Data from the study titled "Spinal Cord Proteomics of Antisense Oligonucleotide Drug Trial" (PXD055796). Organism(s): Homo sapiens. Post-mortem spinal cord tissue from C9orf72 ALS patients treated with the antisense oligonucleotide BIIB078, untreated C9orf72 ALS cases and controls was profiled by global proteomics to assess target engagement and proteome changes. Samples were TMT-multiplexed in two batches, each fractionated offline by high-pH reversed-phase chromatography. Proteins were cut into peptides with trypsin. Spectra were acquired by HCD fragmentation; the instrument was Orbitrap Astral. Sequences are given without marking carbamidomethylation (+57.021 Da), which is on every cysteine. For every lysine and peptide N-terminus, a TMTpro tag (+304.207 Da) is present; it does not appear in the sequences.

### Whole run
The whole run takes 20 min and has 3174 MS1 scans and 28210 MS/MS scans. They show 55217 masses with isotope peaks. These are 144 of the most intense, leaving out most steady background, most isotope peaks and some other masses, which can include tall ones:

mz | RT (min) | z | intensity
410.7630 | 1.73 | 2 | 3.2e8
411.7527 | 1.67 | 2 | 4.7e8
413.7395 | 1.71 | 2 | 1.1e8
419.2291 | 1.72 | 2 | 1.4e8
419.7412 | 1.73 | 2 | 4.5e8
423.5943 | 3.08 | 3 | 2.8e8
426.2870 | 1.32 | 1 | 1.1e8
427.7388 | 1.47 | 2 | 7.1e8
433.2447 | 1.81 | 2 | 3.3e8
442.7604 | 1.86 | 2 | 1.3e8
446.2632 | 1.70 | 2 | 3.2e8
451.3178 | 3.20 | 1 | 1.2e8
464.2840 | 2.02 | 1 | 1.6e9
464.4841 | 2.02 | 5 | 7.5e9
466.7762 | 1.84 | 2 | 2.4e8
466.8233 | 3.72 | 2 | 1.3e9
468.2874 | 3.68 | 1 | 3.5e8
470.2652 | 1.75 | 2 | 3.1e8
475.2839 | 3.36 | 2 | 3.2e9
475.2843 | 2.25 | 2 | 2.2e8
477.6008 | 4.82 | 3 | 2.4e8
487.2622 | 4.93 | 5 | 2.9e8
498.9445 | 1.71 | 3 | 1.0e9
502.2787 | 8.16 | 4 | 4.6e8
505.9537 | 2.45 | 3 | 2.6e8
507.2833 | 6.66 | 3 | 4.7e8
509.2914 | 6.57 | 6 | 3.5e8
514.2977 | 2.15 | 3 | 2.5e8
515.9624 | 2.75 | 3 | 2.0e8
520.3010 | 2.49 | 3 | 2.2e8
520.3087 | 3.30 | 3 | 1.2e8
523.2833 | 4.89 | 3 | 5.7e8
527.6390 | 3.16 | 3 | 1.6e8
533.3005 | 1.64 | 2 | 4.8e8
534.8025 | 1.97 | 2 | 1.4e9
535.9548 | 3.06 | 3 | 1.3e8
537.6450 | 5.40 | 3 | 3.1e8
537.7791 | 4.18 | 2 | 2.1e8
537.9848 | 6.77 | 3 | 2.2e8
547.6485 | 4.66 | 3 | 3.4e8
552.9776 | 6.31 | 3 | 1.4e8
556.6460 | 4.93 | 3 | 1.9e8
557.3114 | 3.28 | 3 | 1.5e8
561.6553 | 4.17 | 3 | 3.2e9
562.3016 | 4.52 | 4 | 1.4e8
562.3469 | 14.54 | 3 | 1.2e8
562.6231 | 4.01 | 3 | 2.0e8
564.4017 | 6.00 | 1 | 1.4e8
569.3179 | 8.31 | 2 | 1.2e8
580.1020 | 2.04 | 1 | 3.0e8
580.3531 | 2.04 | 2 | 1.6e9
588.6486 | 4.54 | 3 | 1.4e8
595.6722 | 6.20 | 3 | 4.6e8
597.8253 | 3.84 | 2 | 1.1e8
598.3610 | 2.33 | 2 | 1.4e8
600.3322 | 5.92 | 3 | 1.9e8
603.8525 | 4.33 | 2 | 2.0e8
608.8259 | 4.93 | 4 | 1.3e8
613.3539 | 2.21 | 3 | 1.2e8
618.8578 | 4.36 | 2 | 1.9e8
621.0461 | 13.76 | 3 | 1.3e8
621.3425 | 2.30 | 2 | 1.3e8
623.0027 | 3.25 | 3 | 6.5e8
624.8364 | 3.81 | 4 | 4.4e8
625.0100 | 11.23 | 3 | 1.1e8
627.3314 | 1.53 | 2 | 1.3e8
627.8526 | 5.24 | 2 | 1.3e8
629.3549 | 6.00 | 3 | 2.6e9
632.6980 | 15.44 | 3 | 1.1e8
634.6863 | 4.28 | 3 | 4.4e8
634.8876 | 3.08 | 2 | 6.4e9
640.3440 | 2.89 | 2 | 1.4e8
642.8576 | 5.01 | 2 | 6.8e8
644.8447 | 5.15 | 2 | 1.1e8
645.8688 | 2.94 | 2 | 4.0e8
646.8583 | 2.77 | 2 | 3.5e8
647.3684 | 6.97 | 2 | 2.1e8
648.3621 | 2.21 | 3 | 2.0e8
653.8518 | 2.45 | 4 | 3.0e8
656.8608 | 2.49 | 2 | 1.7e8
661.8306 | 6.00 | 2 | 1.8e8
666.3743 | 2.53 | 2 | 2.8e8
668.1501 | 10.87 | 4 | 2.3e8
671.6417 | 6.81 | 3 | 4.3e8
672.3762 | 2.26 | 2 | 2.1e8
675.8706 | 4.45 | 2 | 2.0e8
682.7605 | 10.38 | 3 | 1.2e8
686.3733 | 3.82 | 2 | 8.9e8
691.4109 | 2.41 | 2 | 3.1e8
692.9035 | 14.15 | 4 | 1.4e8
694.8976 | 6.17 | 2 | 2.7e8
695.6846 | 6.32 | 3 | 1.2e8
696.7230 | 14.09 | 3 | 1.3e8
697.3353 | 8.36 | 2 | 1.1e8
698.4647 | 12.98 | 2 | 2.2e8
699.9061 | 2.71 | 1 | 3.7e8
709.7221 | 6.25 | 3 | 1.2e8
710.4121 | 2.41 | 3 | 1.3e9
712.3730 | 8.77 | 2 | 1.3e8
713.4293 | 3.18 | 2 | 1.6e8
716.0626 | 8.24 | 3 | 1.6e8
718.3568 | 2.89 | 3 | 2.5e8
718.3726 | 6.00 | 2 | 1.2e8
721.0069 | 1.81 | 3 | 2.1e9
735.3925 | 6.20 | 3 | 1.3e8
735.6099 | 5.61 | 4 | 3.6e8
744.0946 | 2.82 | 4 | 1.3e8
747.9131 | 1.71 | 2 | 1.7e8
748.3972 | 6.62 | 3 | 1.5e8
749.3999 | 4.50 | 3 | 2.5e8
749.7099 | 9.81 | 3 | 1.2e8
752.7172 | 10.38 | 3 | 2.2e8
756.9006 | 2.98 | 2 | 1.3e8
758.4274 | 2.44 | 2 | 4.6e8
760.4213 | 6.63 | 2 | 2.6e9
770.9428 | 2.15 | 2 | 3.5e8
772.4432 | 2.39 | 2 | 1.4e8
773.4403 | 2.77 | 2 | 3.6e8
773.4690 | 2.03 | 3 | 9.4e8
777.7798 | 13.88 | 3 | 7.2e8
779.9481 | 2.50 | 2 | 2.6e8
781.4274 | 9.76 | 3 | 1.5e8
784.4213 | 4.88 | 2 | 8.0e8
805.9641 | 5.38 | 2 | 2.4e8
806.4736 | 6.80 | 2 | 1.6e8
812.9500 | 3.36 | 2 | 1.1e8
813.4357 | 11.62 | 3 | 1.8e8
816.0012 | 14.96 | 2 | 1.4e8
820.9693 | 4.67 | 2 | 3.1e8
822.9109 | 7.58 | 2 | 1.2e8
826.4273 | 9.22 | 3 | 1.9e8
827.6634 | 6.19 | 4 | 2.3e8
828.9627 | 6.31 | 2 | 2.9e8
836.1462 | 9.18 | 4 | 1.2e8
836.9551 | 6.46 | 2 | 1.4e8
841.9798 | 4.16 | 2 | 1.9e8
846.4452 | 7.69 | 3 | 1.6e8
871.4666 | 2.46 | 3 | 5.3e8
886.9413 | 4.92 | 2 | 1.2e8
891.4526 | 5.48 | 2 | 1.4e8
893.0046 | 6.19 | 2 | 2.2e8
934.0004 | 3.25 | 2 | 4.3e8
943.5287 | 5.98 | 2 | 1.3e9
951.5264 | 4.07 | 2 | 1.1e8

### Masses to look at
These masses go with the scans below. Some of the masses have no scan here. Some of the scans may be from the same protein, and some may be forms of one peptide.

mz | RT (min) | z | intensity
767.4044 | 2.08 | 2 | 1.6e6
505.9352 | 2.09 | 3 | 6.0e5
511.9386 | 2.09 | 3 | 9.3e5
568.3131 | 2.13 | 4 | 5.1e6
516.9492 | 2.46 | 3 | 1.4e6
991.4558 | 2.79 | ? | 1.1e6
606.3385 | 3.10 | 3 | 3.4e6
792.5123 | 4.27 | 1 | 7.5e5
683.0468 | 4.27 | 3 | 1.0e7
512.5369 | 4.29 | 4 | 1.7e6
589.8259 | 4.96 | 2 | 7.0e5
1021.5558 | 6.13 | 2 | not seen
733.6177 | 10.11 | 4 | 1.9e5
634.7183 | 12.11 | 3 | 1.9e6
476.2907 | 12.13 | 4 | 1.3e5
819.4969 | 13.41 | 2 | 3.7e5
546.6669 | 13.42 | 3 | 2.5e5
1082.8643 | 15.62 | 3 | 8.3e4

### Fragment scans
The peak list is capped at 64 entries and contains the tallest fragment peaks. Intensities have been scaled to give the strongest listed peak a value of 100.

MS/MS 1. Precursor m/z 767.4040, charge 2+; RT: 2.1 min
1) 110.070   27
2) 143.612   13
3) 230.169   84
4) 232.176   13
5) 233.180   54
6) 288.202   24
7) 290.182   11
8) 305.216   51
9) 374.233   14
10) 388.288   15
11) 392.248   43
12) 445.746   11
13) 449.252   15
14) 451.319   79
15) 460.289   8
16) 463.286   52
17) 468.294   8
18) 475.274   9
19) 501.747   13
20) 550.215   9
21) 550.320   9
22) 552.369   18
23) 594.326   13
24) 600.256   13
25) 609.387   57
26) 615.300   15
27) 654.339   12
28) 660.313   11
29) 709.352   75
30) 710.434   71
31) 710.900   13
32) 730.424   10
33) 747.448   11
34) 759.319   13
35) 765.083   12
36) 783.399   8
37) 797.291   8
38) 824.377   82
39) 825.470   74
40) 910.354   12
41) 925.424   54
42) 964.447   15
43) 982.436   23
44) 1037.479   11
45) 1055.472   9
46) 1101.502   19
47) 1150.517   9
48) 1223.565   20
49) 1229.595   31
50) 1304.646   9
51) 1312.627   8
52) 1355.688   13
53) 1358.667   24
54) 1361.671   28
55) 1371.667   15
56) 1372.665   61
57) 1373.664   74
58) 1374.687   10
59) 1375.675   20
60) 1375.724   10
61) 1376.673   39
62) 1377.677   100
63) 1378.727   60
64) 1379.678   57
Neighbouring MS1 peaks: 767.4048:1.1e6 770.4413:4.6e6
Proposed peptide: SAMDDTGTK (prob. 99%)
Protein: Tenascin-X (TNXB, P22105)
Fragment ions: 451.32 [y1+], 552.37 [y2+], 609.39 [y3+], 710.43 [y4+], 825.47 [y5+], 392.25 [b1+], 463.29 [b2+], 594.33 [b3+], 709.35 [b4+], 824.38 [b5+], 925.42 [b6+], 982.44 [b7+], 964.45 [b7-H2O+], 305.22 [whole tag]

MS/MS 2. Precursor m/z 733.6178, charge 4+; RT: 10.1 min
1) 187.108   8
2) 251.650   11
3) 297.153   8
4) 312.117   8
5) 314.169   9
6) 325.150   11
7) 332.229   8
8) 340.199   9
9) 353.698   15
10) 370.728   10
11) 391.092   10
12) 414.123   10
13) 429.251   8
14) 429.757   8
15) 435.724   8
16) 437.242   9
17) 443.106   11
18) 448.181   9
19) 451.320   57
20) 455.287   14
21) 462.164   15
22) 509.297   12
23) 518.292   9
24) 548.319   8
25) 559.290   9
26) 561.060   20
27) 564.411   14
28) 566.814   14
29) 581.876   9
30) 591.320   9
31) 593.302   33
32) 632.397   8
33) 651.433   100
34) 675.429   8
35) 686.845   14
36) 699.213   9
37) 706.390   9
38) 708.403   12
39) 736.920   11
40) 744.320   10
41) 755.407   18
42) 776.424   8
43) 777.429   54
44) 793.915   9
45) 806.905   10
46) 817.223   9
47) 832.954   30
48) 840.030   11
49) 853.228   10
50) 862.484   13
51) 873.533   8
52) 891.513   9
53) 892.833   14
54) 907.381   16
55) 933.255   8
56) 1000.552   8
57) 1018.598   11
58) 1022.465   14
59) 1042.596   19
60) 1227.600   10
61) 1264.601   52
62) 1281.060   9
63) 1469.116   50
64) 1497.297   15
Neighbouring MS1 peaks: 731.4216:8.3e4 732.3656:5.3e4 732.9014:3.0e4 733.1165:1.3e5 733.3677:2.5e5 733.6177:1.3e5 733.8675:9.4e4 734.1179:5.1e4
Proposed peptide: CQLALQNVCDDVDNDDVSLK as its M+2 isotope (prob. 90%)
Protein: Alpha-ketoglutarate-dependent dioxygenase FTO (FTO, Q9C0B1)
Fragment ions: 451.32 [y1+], 564.41 [y2+], 651.43 [y3+], 593.30 [b2+], 706.39 [b3+], 777.43 [b4+], 1000.55 [b6-H2O+], 437.24 [a1+], 391.09 [internal CDD]

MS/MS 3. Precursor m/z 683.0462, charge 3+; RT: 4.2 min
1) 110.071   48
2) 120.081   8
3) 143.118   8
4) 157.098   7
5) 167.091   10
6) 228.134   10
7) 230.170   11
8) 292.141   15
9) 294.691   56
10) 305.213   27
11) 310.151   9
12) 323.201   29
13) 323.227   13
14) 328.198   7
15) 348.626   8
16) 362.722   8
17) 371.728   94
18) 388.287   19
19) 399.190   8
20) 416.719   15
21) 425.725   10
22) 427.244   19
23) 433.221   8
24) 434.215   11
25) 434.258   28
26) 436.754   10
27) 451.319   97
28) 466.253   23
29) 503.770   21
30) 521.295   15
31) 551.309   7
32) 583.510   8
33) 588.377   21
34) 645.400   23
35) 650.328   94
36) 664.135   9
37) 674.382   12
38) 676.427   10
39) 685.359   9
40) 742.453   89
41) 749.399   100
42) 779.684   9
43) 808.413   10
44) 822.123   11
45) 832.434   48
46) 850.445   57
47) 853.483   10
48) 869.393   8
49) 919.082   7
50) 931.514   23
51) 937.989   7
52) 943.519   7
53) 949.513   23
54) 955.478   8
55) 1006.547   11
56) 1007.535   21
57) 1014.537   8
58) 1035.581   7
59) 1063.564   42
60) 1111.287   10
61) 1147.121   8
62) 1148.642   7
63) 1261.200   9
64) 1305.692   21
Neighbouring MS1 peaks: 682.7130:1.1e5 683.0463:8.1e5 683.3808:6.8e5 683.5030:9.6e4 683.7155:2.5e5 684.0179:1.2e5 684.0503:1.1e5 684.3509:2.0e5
Proposed peptide: ESEVTVGGLEPGHK (prob. 99%)
Protein: Tenascin-X (TNXB, P22105)
Fragment ions: 451.32 [y1+], 588.38 [y2+], 294.69 [y2++], 645.40 [y3+], 323.20 [y3++], 742.45 [y4+], 371.73 [y4++], 434.26 [b1+], 521.30 [b2+], 650.33 [b3+], 749.40 [b4+], 850.45 [b5+], 949.51 [b6+], 1006.55 [b7+], 1063.56 [b8+], 1305.69 [b10+], 853.48 [y5-H2O+], 427.24 [y5-H2O++], 832.43 [b5-H2O+], 931.51 [b6-H2O+], 157.10 [internal VG], 228.13 [internal GGL], 292.14 [internal PGH], 110.07 [Imm-H], 305.21 [whole tag]

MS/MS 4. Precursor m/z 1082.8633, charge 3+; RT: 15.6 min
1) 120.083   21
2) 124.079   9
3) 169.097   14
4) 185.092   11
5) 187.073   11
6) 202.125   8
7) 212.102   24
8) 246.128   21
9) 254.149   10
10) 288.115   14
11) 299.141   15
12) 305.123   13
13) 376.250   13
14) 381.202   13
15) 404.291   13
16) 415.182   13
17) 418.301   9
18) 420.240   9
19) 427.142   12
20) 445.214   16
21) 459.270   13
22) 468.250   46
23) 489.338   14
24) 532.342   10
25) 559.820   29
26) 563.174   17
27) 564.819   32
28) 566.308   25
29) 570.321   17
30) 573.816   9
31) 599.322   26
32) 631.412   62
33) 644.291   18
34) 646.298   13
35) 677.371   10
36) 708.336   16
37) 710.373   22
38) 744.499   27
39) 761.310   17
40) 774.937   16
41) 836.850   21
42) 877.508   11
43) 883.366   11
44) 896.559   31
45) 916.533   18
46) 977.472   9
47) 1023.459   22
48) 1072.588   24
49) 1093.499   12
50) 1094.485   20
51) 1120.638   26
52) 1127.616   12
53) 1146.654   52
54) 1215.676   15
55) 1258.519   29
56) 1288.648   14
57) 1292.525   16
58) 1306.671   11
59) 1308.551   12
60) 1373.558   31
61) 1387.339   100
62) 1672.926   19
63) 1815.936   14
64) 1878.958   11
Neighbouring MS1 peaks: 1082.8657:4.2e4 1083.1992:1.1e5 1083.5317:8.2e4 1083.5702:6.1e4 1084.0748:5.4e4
Proposed peptide: QVVIDGETCLLDILDTAGQEEYSAM(+15.99)R (prob. 90%)
Protein: GTPase HRas (HRAS, P01112) (or a close relative)
Fragment ions: 1258.52 [y11+], 1373.56 [y12+], 532.34 [b2+], 631.41 [b3+], 744.50 [b4+], 916.53 [b6+], 1146.65 [b8+], 1306.67 [b9+], 305.12 [y2-NH3+], 708.34 [y6-CH4SO+], 883.37 [y7-H2O+], 1093.50 [y10-CH4SO+], 1288.65 [b9-H2O+], 415.18 [internal IDGE]

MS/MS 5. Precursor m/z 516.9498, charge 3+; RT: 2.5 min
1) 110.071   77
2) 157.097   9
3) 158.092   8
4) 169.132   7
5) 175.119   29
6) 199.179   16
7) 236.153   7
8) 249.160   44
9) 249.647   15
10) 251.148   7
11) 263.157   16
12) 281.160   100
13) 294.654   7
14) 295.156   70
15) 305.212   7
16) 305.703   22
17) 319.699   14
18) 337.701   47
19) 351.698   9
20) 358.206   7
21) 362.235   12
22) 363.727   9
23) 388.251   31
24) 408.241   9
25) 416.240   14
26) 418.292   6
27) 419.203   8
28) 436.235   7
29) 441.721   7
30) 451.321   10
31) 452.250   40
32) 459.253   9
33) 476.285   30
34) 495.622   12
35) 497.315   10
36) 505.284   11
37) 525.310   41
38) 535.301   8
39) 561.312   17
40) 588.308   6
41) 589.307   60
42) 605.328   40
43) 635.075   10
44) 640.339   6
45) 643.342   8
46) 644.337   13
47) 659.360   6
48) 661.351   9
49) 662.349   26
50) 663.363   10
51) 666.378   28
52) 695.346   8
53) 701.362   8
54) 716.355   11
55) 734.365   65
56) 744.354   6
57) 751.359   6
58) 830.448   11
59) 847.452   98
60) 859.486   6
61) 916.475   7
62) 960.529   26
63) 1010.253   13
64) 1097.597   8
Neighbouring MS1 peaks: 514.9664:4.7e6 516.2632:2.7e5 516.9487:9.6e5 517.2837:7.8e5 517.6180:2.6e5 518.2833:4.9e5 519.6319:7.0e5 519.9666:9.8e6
Proposed peptide: M(+15.99)HLLEETTVR (prob. 99%)
Protein: Tenascin-X (TNXB, P22105)
Fragment ions: 175.12 [y1+], 476.29 [y4+], 605.33 [y5+], 734.37 [y6+], 847.45 [y7+], 960.53 [y8+], 1097.60 [y9+], 452.25 [b1+], 589.31 [b2+], 295.16 [b2++], 351.70 [b3++], 408.24 [b4++], 158.09 [y1-NH3+], 358.21 [y3-NH3+], 459.25 [y4-NH3+], 588.31 [y5-NH3+], 294.65 [y5-NH3++], 716.36 [y6-H2O+], 525.31 [b2-CH4SO+], 561.31 [a2+], 251.15 [internal HL], 110.07 [Imm-H], 305.21 [whole tag]

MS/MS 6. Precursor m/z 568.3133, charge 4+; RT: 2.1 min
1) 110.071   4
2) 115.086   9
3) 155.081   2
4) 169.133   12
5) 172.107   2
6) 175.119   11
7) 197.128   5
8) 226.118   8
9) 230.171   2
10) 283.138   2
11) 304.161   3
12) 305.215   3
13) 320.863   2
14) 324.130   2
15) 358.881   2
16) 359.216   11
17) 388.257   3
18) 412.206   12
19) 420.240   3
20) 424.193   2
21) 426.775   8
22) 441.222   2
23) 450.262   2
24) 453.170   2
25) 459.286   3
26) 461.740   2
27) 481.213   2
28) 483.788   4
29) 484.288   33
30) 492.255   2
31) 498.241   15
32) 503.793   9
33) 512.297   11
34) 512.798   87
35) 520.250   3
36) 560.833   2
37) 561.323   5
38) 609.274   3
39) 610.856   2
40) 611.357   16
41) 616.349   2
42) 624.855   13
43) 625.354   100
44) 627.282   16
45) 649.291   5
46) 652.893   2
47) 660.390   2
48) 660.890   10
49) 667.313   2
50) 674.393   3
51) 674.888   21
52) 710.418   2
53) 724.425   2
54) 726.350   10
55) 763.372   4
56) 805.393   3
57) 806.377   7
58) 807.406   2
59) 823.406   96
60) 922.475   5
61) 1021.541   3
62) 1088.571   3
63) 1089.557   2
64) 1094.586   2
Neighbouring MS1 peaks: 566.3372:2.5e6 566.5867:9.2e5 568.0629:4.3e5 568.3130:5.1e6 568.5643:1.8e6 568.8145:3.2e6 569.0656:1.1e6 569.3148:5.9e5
Proposed peptide: DKDGPQVVPVEGHER (prob. 99%)
Protein: Tenascin-X (TNXB, P22105)
Fragment ions: 175.12 [y1+], 304.16 [y2+], 441.22 [y3+], 498.24 [y4+], 627.28 [y5+], 726.35 [y6+], 823.41 [y7+], 412.21 [y7++], 922.48 [y8+], 461.74 [y8++], 1021.54 [y9+], 420.24 [b1+], 426.78 [b2++], 484.29 [b3++], 512.80 [b4++], 561.32 [b5++], 625.35 [b6++], 674.89 [b7++], 724.43 [b8++], 424.19 [y3-NH3+], 481.21 [y4-NH3+], 609.27 [y5-H2O+], 805.39 [y7-H2O+], 806.38 [y7-NH3+], 503.79 [b4-H2O++], 616.35 [b6-H2O++], 155.08 [internal GP], 169.13 [internal VP-CO], 197.13 [internal VP], 226.12 [internal PQ], 283.14 [internal GPQ], 324.13 [internal EGH], 453.17 [internal EGHE], 520.25 [internal PVEGH], 649.29 [internal PVEGHE], 110.07 [Imm-H], 305.22 [whole tag]

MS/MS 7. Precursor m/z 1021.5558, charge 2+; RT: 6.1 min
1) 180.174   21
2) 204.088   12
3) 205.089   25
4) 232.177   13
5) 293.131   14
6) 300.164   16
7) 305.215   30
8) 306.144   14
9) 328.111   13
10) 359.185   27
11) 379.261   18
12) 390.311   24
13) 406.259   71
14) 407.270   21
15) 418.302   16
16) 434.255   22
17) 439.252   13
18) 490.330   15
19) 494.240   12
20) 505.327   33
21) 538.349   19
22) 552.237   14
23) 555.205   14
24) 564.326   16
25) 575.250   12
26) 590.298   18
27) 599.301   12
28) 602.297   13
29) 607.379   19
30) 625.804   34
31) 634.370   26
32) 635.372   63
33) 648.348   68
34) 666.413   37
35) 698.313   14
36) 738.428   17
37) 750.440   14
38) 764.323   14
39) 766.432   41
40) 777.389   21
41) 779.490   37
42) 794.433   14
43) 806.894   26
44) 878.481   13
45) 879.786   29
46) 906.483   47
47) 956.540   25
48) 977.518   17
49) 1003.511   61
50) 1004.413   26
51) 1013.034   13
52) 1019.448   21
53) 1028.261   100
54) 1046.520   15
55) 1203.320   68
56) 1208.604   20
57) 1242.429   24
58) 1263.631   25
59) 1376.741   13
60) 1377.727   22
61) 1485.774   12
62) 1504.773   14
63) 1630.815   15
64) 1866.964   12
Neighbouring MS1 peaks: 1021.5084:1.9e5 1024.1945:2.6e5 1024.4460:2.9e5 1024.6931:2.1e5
Proposed peptide: not identified

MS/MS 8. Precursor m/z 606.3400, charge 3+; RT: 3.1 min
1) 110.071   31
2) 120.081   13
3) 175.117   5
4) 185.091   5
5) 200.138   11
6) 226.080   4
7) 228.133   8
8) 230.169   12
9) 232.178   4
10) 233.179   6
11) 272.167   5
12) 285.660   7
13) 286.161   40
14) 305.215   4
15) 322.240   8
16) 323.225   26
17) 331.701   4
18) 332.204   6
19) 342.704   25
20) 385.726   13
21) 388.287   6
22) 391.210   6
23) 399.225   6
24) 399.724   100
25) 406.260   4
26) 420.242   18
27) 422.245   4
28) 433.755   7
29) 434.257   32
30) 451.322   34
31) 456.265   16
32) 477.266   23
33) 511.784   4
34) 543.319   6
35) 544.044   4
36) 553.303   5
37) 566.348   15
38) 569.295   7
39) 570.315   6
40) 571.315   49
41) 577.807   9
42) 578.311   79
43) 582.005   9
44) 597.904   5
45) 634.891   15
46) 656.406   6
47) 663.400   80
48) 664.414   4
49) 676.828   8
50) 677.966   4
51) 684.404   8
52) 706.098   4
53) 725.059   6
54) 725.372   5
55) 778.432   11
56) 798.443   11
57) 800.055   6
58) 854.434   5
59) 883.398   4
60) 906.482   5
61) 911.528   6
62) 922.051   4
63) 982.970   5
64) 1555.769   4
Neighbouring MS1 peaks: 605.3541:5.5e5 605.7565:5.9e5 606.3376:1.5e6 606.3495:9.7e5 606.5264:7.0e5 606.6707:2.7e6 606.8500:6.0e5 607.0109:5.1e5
Proposed peptide: EHLNIQDPDK (prob. 99%)
Protein: Spermatogenesis-defective protein 39 homolog (VIPAS39, Q9H9C1)
Fragment ions: 451.32 [y1+], 566.35 [y2+], 663.40 [y3+], 332.20 [y3++], 778.43 [y4+], 906.48 [y5+], 434.26 [b1+], 571.32 [b2+], 286.16 [b2++], 684.40 [b3+], 342.70 [b3++], 798.44 [b4+], 399.72 [b4++], 911.53 [b5+], 456.27 [b5++], 577.81 [b7++], 553.30 [b2-H2O+], 391.21 [b4-NH3++], 511.78 [b6-NH3++], 569.30 [b7-NH3++], 406.26 [a1+], 543.32 [a2+], 656.41 [a3+], 200.14 [internal LN-CO], 228.13 [internal LN], 110.07 [Imm-H], 305.22 [whole tag]

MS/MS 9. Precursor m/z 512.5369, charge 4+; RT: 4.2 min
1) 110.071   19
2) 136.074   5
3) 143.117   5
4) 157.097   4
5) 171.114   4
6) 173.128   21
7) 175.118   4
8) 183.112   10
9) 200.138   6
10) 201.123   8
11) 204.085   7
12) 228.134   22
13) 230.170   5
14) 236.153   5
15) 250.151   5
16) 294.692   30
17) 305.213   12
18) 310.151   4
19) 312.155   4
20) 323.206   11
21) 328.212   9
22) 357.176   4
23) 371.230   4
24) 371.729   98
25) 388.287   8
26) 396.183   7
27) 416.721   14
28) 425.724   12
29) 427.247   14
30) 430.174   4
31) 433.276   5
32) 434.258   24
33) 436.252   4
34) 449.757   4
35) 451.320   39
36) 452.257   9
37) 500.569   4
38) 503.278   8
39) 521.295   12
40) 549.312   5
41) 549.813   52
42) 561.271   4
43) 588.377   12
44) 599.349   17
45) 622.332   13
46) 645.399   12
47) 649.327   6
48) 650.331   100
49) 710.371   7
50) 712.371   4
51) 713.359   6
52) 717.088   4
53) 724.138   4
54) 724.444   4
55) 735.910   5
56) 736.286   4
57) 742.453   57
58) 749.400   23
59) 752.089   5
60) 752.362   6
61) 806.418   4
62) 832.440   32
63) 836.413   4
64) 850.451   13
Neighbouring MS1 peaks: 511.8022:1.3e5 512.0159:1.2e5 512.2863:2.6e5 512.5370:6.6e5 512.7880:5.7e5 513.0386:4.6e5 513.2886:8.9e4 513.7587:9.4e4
The same neutral mass as scan 3, in a different charge state and at about the same time. The peaks in common include that scan's b5+, y1+, y2+, y2++, y3+, y3++, y4+ and y4++.
Proposed peptide: ESEVTVGGLEPGHK (prob. 99%)
Protein: Tenascin-X (TNXB, P22105)
Fragment ions: 451.32 [y1+], 588.38 [y2+], 294.69 [y2++], 645.40 [y3+], 323.21 [y3++], 742.45 [y4+], 371.73 [y4++], 436.25 [y5++], 549.81 [y8++], 599.35 [y9++], 434.26 [b1+], 521.30 [b2+], 650.33 [b3+], 749.40 [b4+], 850.45 [b5+], 724.44 [y4-H2O+], 427.25 [y5-H2O++], 503.28 [b2-H2O+], 832.44 [b5-H2O+], 622.33 [a3+], 143.12 [internal GL-CO], 157.10 [internal VG], 171.11 [internal GL], 173.13 [internal VT-CO], 183.11 [internal VT-H2O], 201.12 [internal VT], 228.13 [internal GGL], 357.18 [internal GGLE], 110.07 [Imm-H], 305.21 [whole tag]

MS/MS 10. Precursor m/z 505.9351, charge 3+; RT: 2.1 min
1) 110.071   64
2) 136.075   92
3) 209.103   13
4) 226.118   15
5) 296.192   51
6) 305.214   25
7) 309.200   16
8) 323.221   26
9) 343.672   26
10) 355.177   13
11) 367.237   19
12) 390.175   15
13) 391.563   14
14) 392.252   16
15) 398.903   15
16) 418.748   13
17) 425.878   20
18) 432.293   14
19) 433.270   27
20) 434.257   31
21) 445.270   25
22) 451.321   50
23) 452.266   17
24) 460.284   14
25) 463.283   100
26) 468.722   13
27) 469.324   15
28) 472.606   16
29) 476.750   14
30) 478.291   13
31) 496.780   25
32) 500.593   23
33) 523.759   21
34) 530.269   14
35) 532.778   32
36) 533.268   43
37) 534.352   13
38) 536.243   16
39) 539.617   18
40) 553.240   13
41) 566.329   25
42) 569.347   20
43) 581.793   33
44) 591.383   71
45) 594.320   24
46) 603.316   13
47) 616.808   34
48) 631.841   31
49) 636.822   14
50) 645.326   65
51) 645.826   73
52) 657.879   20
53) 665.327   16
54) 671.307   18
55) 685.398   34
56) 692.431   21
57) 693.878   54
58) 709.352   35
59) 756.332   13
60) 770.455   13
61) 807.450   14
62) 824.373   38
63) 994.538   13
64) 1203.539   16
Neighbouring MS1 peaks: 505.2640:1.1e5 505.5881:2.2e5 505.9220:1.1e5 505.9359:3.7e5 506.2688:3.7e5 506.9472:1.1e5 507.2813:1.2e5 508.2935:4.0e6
Relative to scan 1, the neutral mass is about 18.01 Da lighter. The peaks in common include that scan's b1+, b2+, b3+, b4+, b5+ and y1+. Shifted by that mass: that scan's y2+ to 534.35, y3+ to 591.38, y4+ to 692.43, y5+ to 807.45.
Proposed peptide: SAMDDTGT(-18.01)K (prob. 90%)
Protein: Tenascin-X (TNXB, P22105)
Fragment ions: 451.32 [y1+], 534.35 [y2+], 591.38 [y3+], 296.19 [y3++], 692.43 [y4+], 807.45 [y5+], 392.25 [b1+], 463.28 [b2+], 594.32 [b3+], 709.35 [b4+], 824.37 [b5+], 445.27 [b2-H2O+], 566.33 [a3+], 305.21 [whole tag]

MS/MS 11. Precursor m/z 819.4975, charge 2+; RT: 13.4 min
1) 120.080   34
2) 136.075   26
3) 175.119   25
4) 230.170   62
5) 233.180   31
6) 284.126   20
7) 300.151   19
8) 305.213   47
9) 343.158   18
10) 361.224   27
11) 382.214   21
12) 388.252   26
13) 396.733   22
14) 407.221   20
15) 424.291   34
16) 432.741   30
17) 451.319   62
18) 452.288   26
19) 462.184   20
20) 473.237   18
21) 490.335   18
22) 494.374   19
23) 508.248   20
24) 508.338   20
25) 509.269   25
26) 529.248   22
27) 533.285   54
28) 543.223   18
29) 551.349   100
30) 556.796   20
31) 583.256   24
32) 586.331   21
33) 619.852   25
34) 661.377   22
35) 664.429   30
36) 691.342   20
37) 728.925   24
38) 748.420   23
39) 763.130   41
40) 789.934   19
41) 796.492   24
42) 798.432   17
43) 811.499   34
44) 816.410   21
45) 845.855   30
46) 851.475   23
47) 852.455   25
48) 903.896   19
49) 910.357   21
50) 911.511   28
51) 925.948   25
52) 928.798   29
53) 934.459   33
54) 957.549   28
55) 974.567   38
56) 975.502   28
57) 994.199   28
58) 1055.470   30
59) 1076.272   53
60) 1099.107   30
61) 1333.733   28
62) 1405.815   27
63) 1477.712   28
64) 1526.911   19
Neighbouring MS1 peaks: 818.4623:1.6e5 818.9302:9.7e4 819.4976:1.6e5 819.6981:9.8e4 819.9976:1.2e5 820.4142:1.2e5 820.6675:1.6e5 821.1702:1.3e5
Proposed peptide: FVLYGFVGK (prob. 99%)
Protein: Tenascin-X (TNXB, P22105)
Fragment ions: 451.32 [y1+], 508.34 [y2+], 811.50 [y5+], 974.57 [y6+], 452.29 [b1+], 551.35 [b2+], 664.43 [b3+], 957.55 [y6-NH3+], 424.29 [a1+], 120.08 [Imm-F], 136.08 [Imm-Y], 305.21 [whole tag]

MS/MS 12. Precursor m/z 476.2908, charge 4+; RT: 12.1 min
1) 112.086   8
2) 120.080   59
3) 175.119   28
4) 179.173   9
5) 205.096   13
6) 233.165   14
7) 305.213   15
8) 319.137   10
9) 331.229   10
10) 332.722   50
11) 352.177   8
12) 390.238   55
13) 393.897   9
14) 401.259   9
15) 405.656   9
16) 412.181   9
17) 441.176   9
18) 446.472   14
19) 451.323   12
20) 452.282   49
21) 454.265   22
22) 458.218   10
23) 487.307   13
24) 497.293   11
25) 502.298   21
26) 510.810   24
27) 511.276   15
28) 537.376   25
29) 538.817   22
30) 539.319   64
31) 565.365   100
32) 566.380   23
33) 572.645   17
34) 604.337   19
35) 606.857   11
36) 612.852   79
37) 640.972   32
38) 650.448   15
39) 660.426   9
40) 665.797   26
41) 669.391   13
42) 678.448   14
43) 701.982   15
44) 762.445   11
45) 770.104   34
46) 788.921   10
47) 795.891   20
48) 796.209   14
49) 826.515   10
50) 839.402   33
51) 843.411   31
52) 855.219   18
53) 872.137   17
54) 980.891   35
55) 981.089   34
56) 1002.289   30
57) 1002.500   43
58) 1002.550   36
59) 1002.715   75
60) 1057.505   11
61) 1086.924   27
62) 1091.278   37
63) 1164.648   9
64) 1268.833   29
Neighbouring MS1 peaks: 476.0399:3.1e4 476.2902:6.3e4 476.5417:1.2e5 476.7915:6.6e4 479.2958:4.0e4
Proposed peptide: FLLFGIQDGKR (prob. 99%)
Protein: Tenascin-X (TNXB, P22105)
Fragment ions: 175.12 [y1+], 332.72 [y3++], 390.24 [y4++], 454.27 [y5++], 510.81 [y6++], 539.32 [y7++], 612.85 [y8++], 669.39 [y9++], 452.28 [b1+], 565.37 [b2+], 678.45 [b3+], 762.45 [y4-NH3+], 502.30 [y6-NH3++], 604.34 [y8-NH3++], 537.38 [a2+], 650.45 [a3+], 205.10 [internal FG], 112.09 [Imm-R-NH3], 120.08 [Imm-F], 305.21 [whole tag]

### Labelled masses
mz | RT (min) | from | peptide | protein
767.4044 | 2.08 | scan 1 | SAMDDTGTK | TNXB
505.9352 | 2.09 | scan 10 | SAMDDTGT(-18.01)K | TNXB
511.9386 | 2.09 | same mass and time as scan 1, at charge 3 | SAMDDTGTK | TNXB
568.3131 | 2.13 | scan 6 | DKDGPQVVPVEGHER | TNXB
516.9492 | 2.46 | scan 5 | M(+15.99)HLLEETTVR | TNXB
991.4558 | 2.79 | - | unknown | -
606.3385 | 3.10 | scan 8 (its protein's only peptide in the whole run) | EHLNIQDPDK | VIPAS39 (rests on one peptide)
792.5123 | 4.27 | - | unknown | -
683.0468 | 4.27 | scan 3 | ESEVTVGGLEPGHK | TNXB
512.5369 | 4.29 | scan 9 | ESEVTVGGLEPGHK | TNXB
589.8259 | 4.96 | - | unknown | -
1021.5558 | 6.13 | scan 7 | unknown | -
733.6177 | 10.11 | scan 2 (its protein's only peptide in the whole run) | CQLALQNVCDDVDNDDVSLK as its M+2 isotope | FTO (rests on one peptide)
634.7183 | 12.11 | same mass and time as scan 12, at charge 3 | FLLFGIQDGKR | TNXB
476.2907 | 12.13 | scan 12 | FLLFGIQDGKR | TNXB
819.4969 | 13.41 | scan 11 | FVLYGFVGK | TNXB
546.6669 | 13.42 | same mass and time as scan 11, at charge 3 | FVLYGFVGK | TNXB
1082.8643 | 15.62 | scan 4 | QVVIDGETCLLDILDTAGQEEYSAM(+15.99)R | HRAS (or a close relative)

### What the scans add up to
- Scans 1, 3, 5, 6, 9, 10, 11 and 12: 6 peptides of Tenascin-X (TNXB, P22105). These scans cover residues 757-766, 1128-1136, 1422-1435, 1643-1653, 1710-1724 and 1763-1771 of its 4244 residues.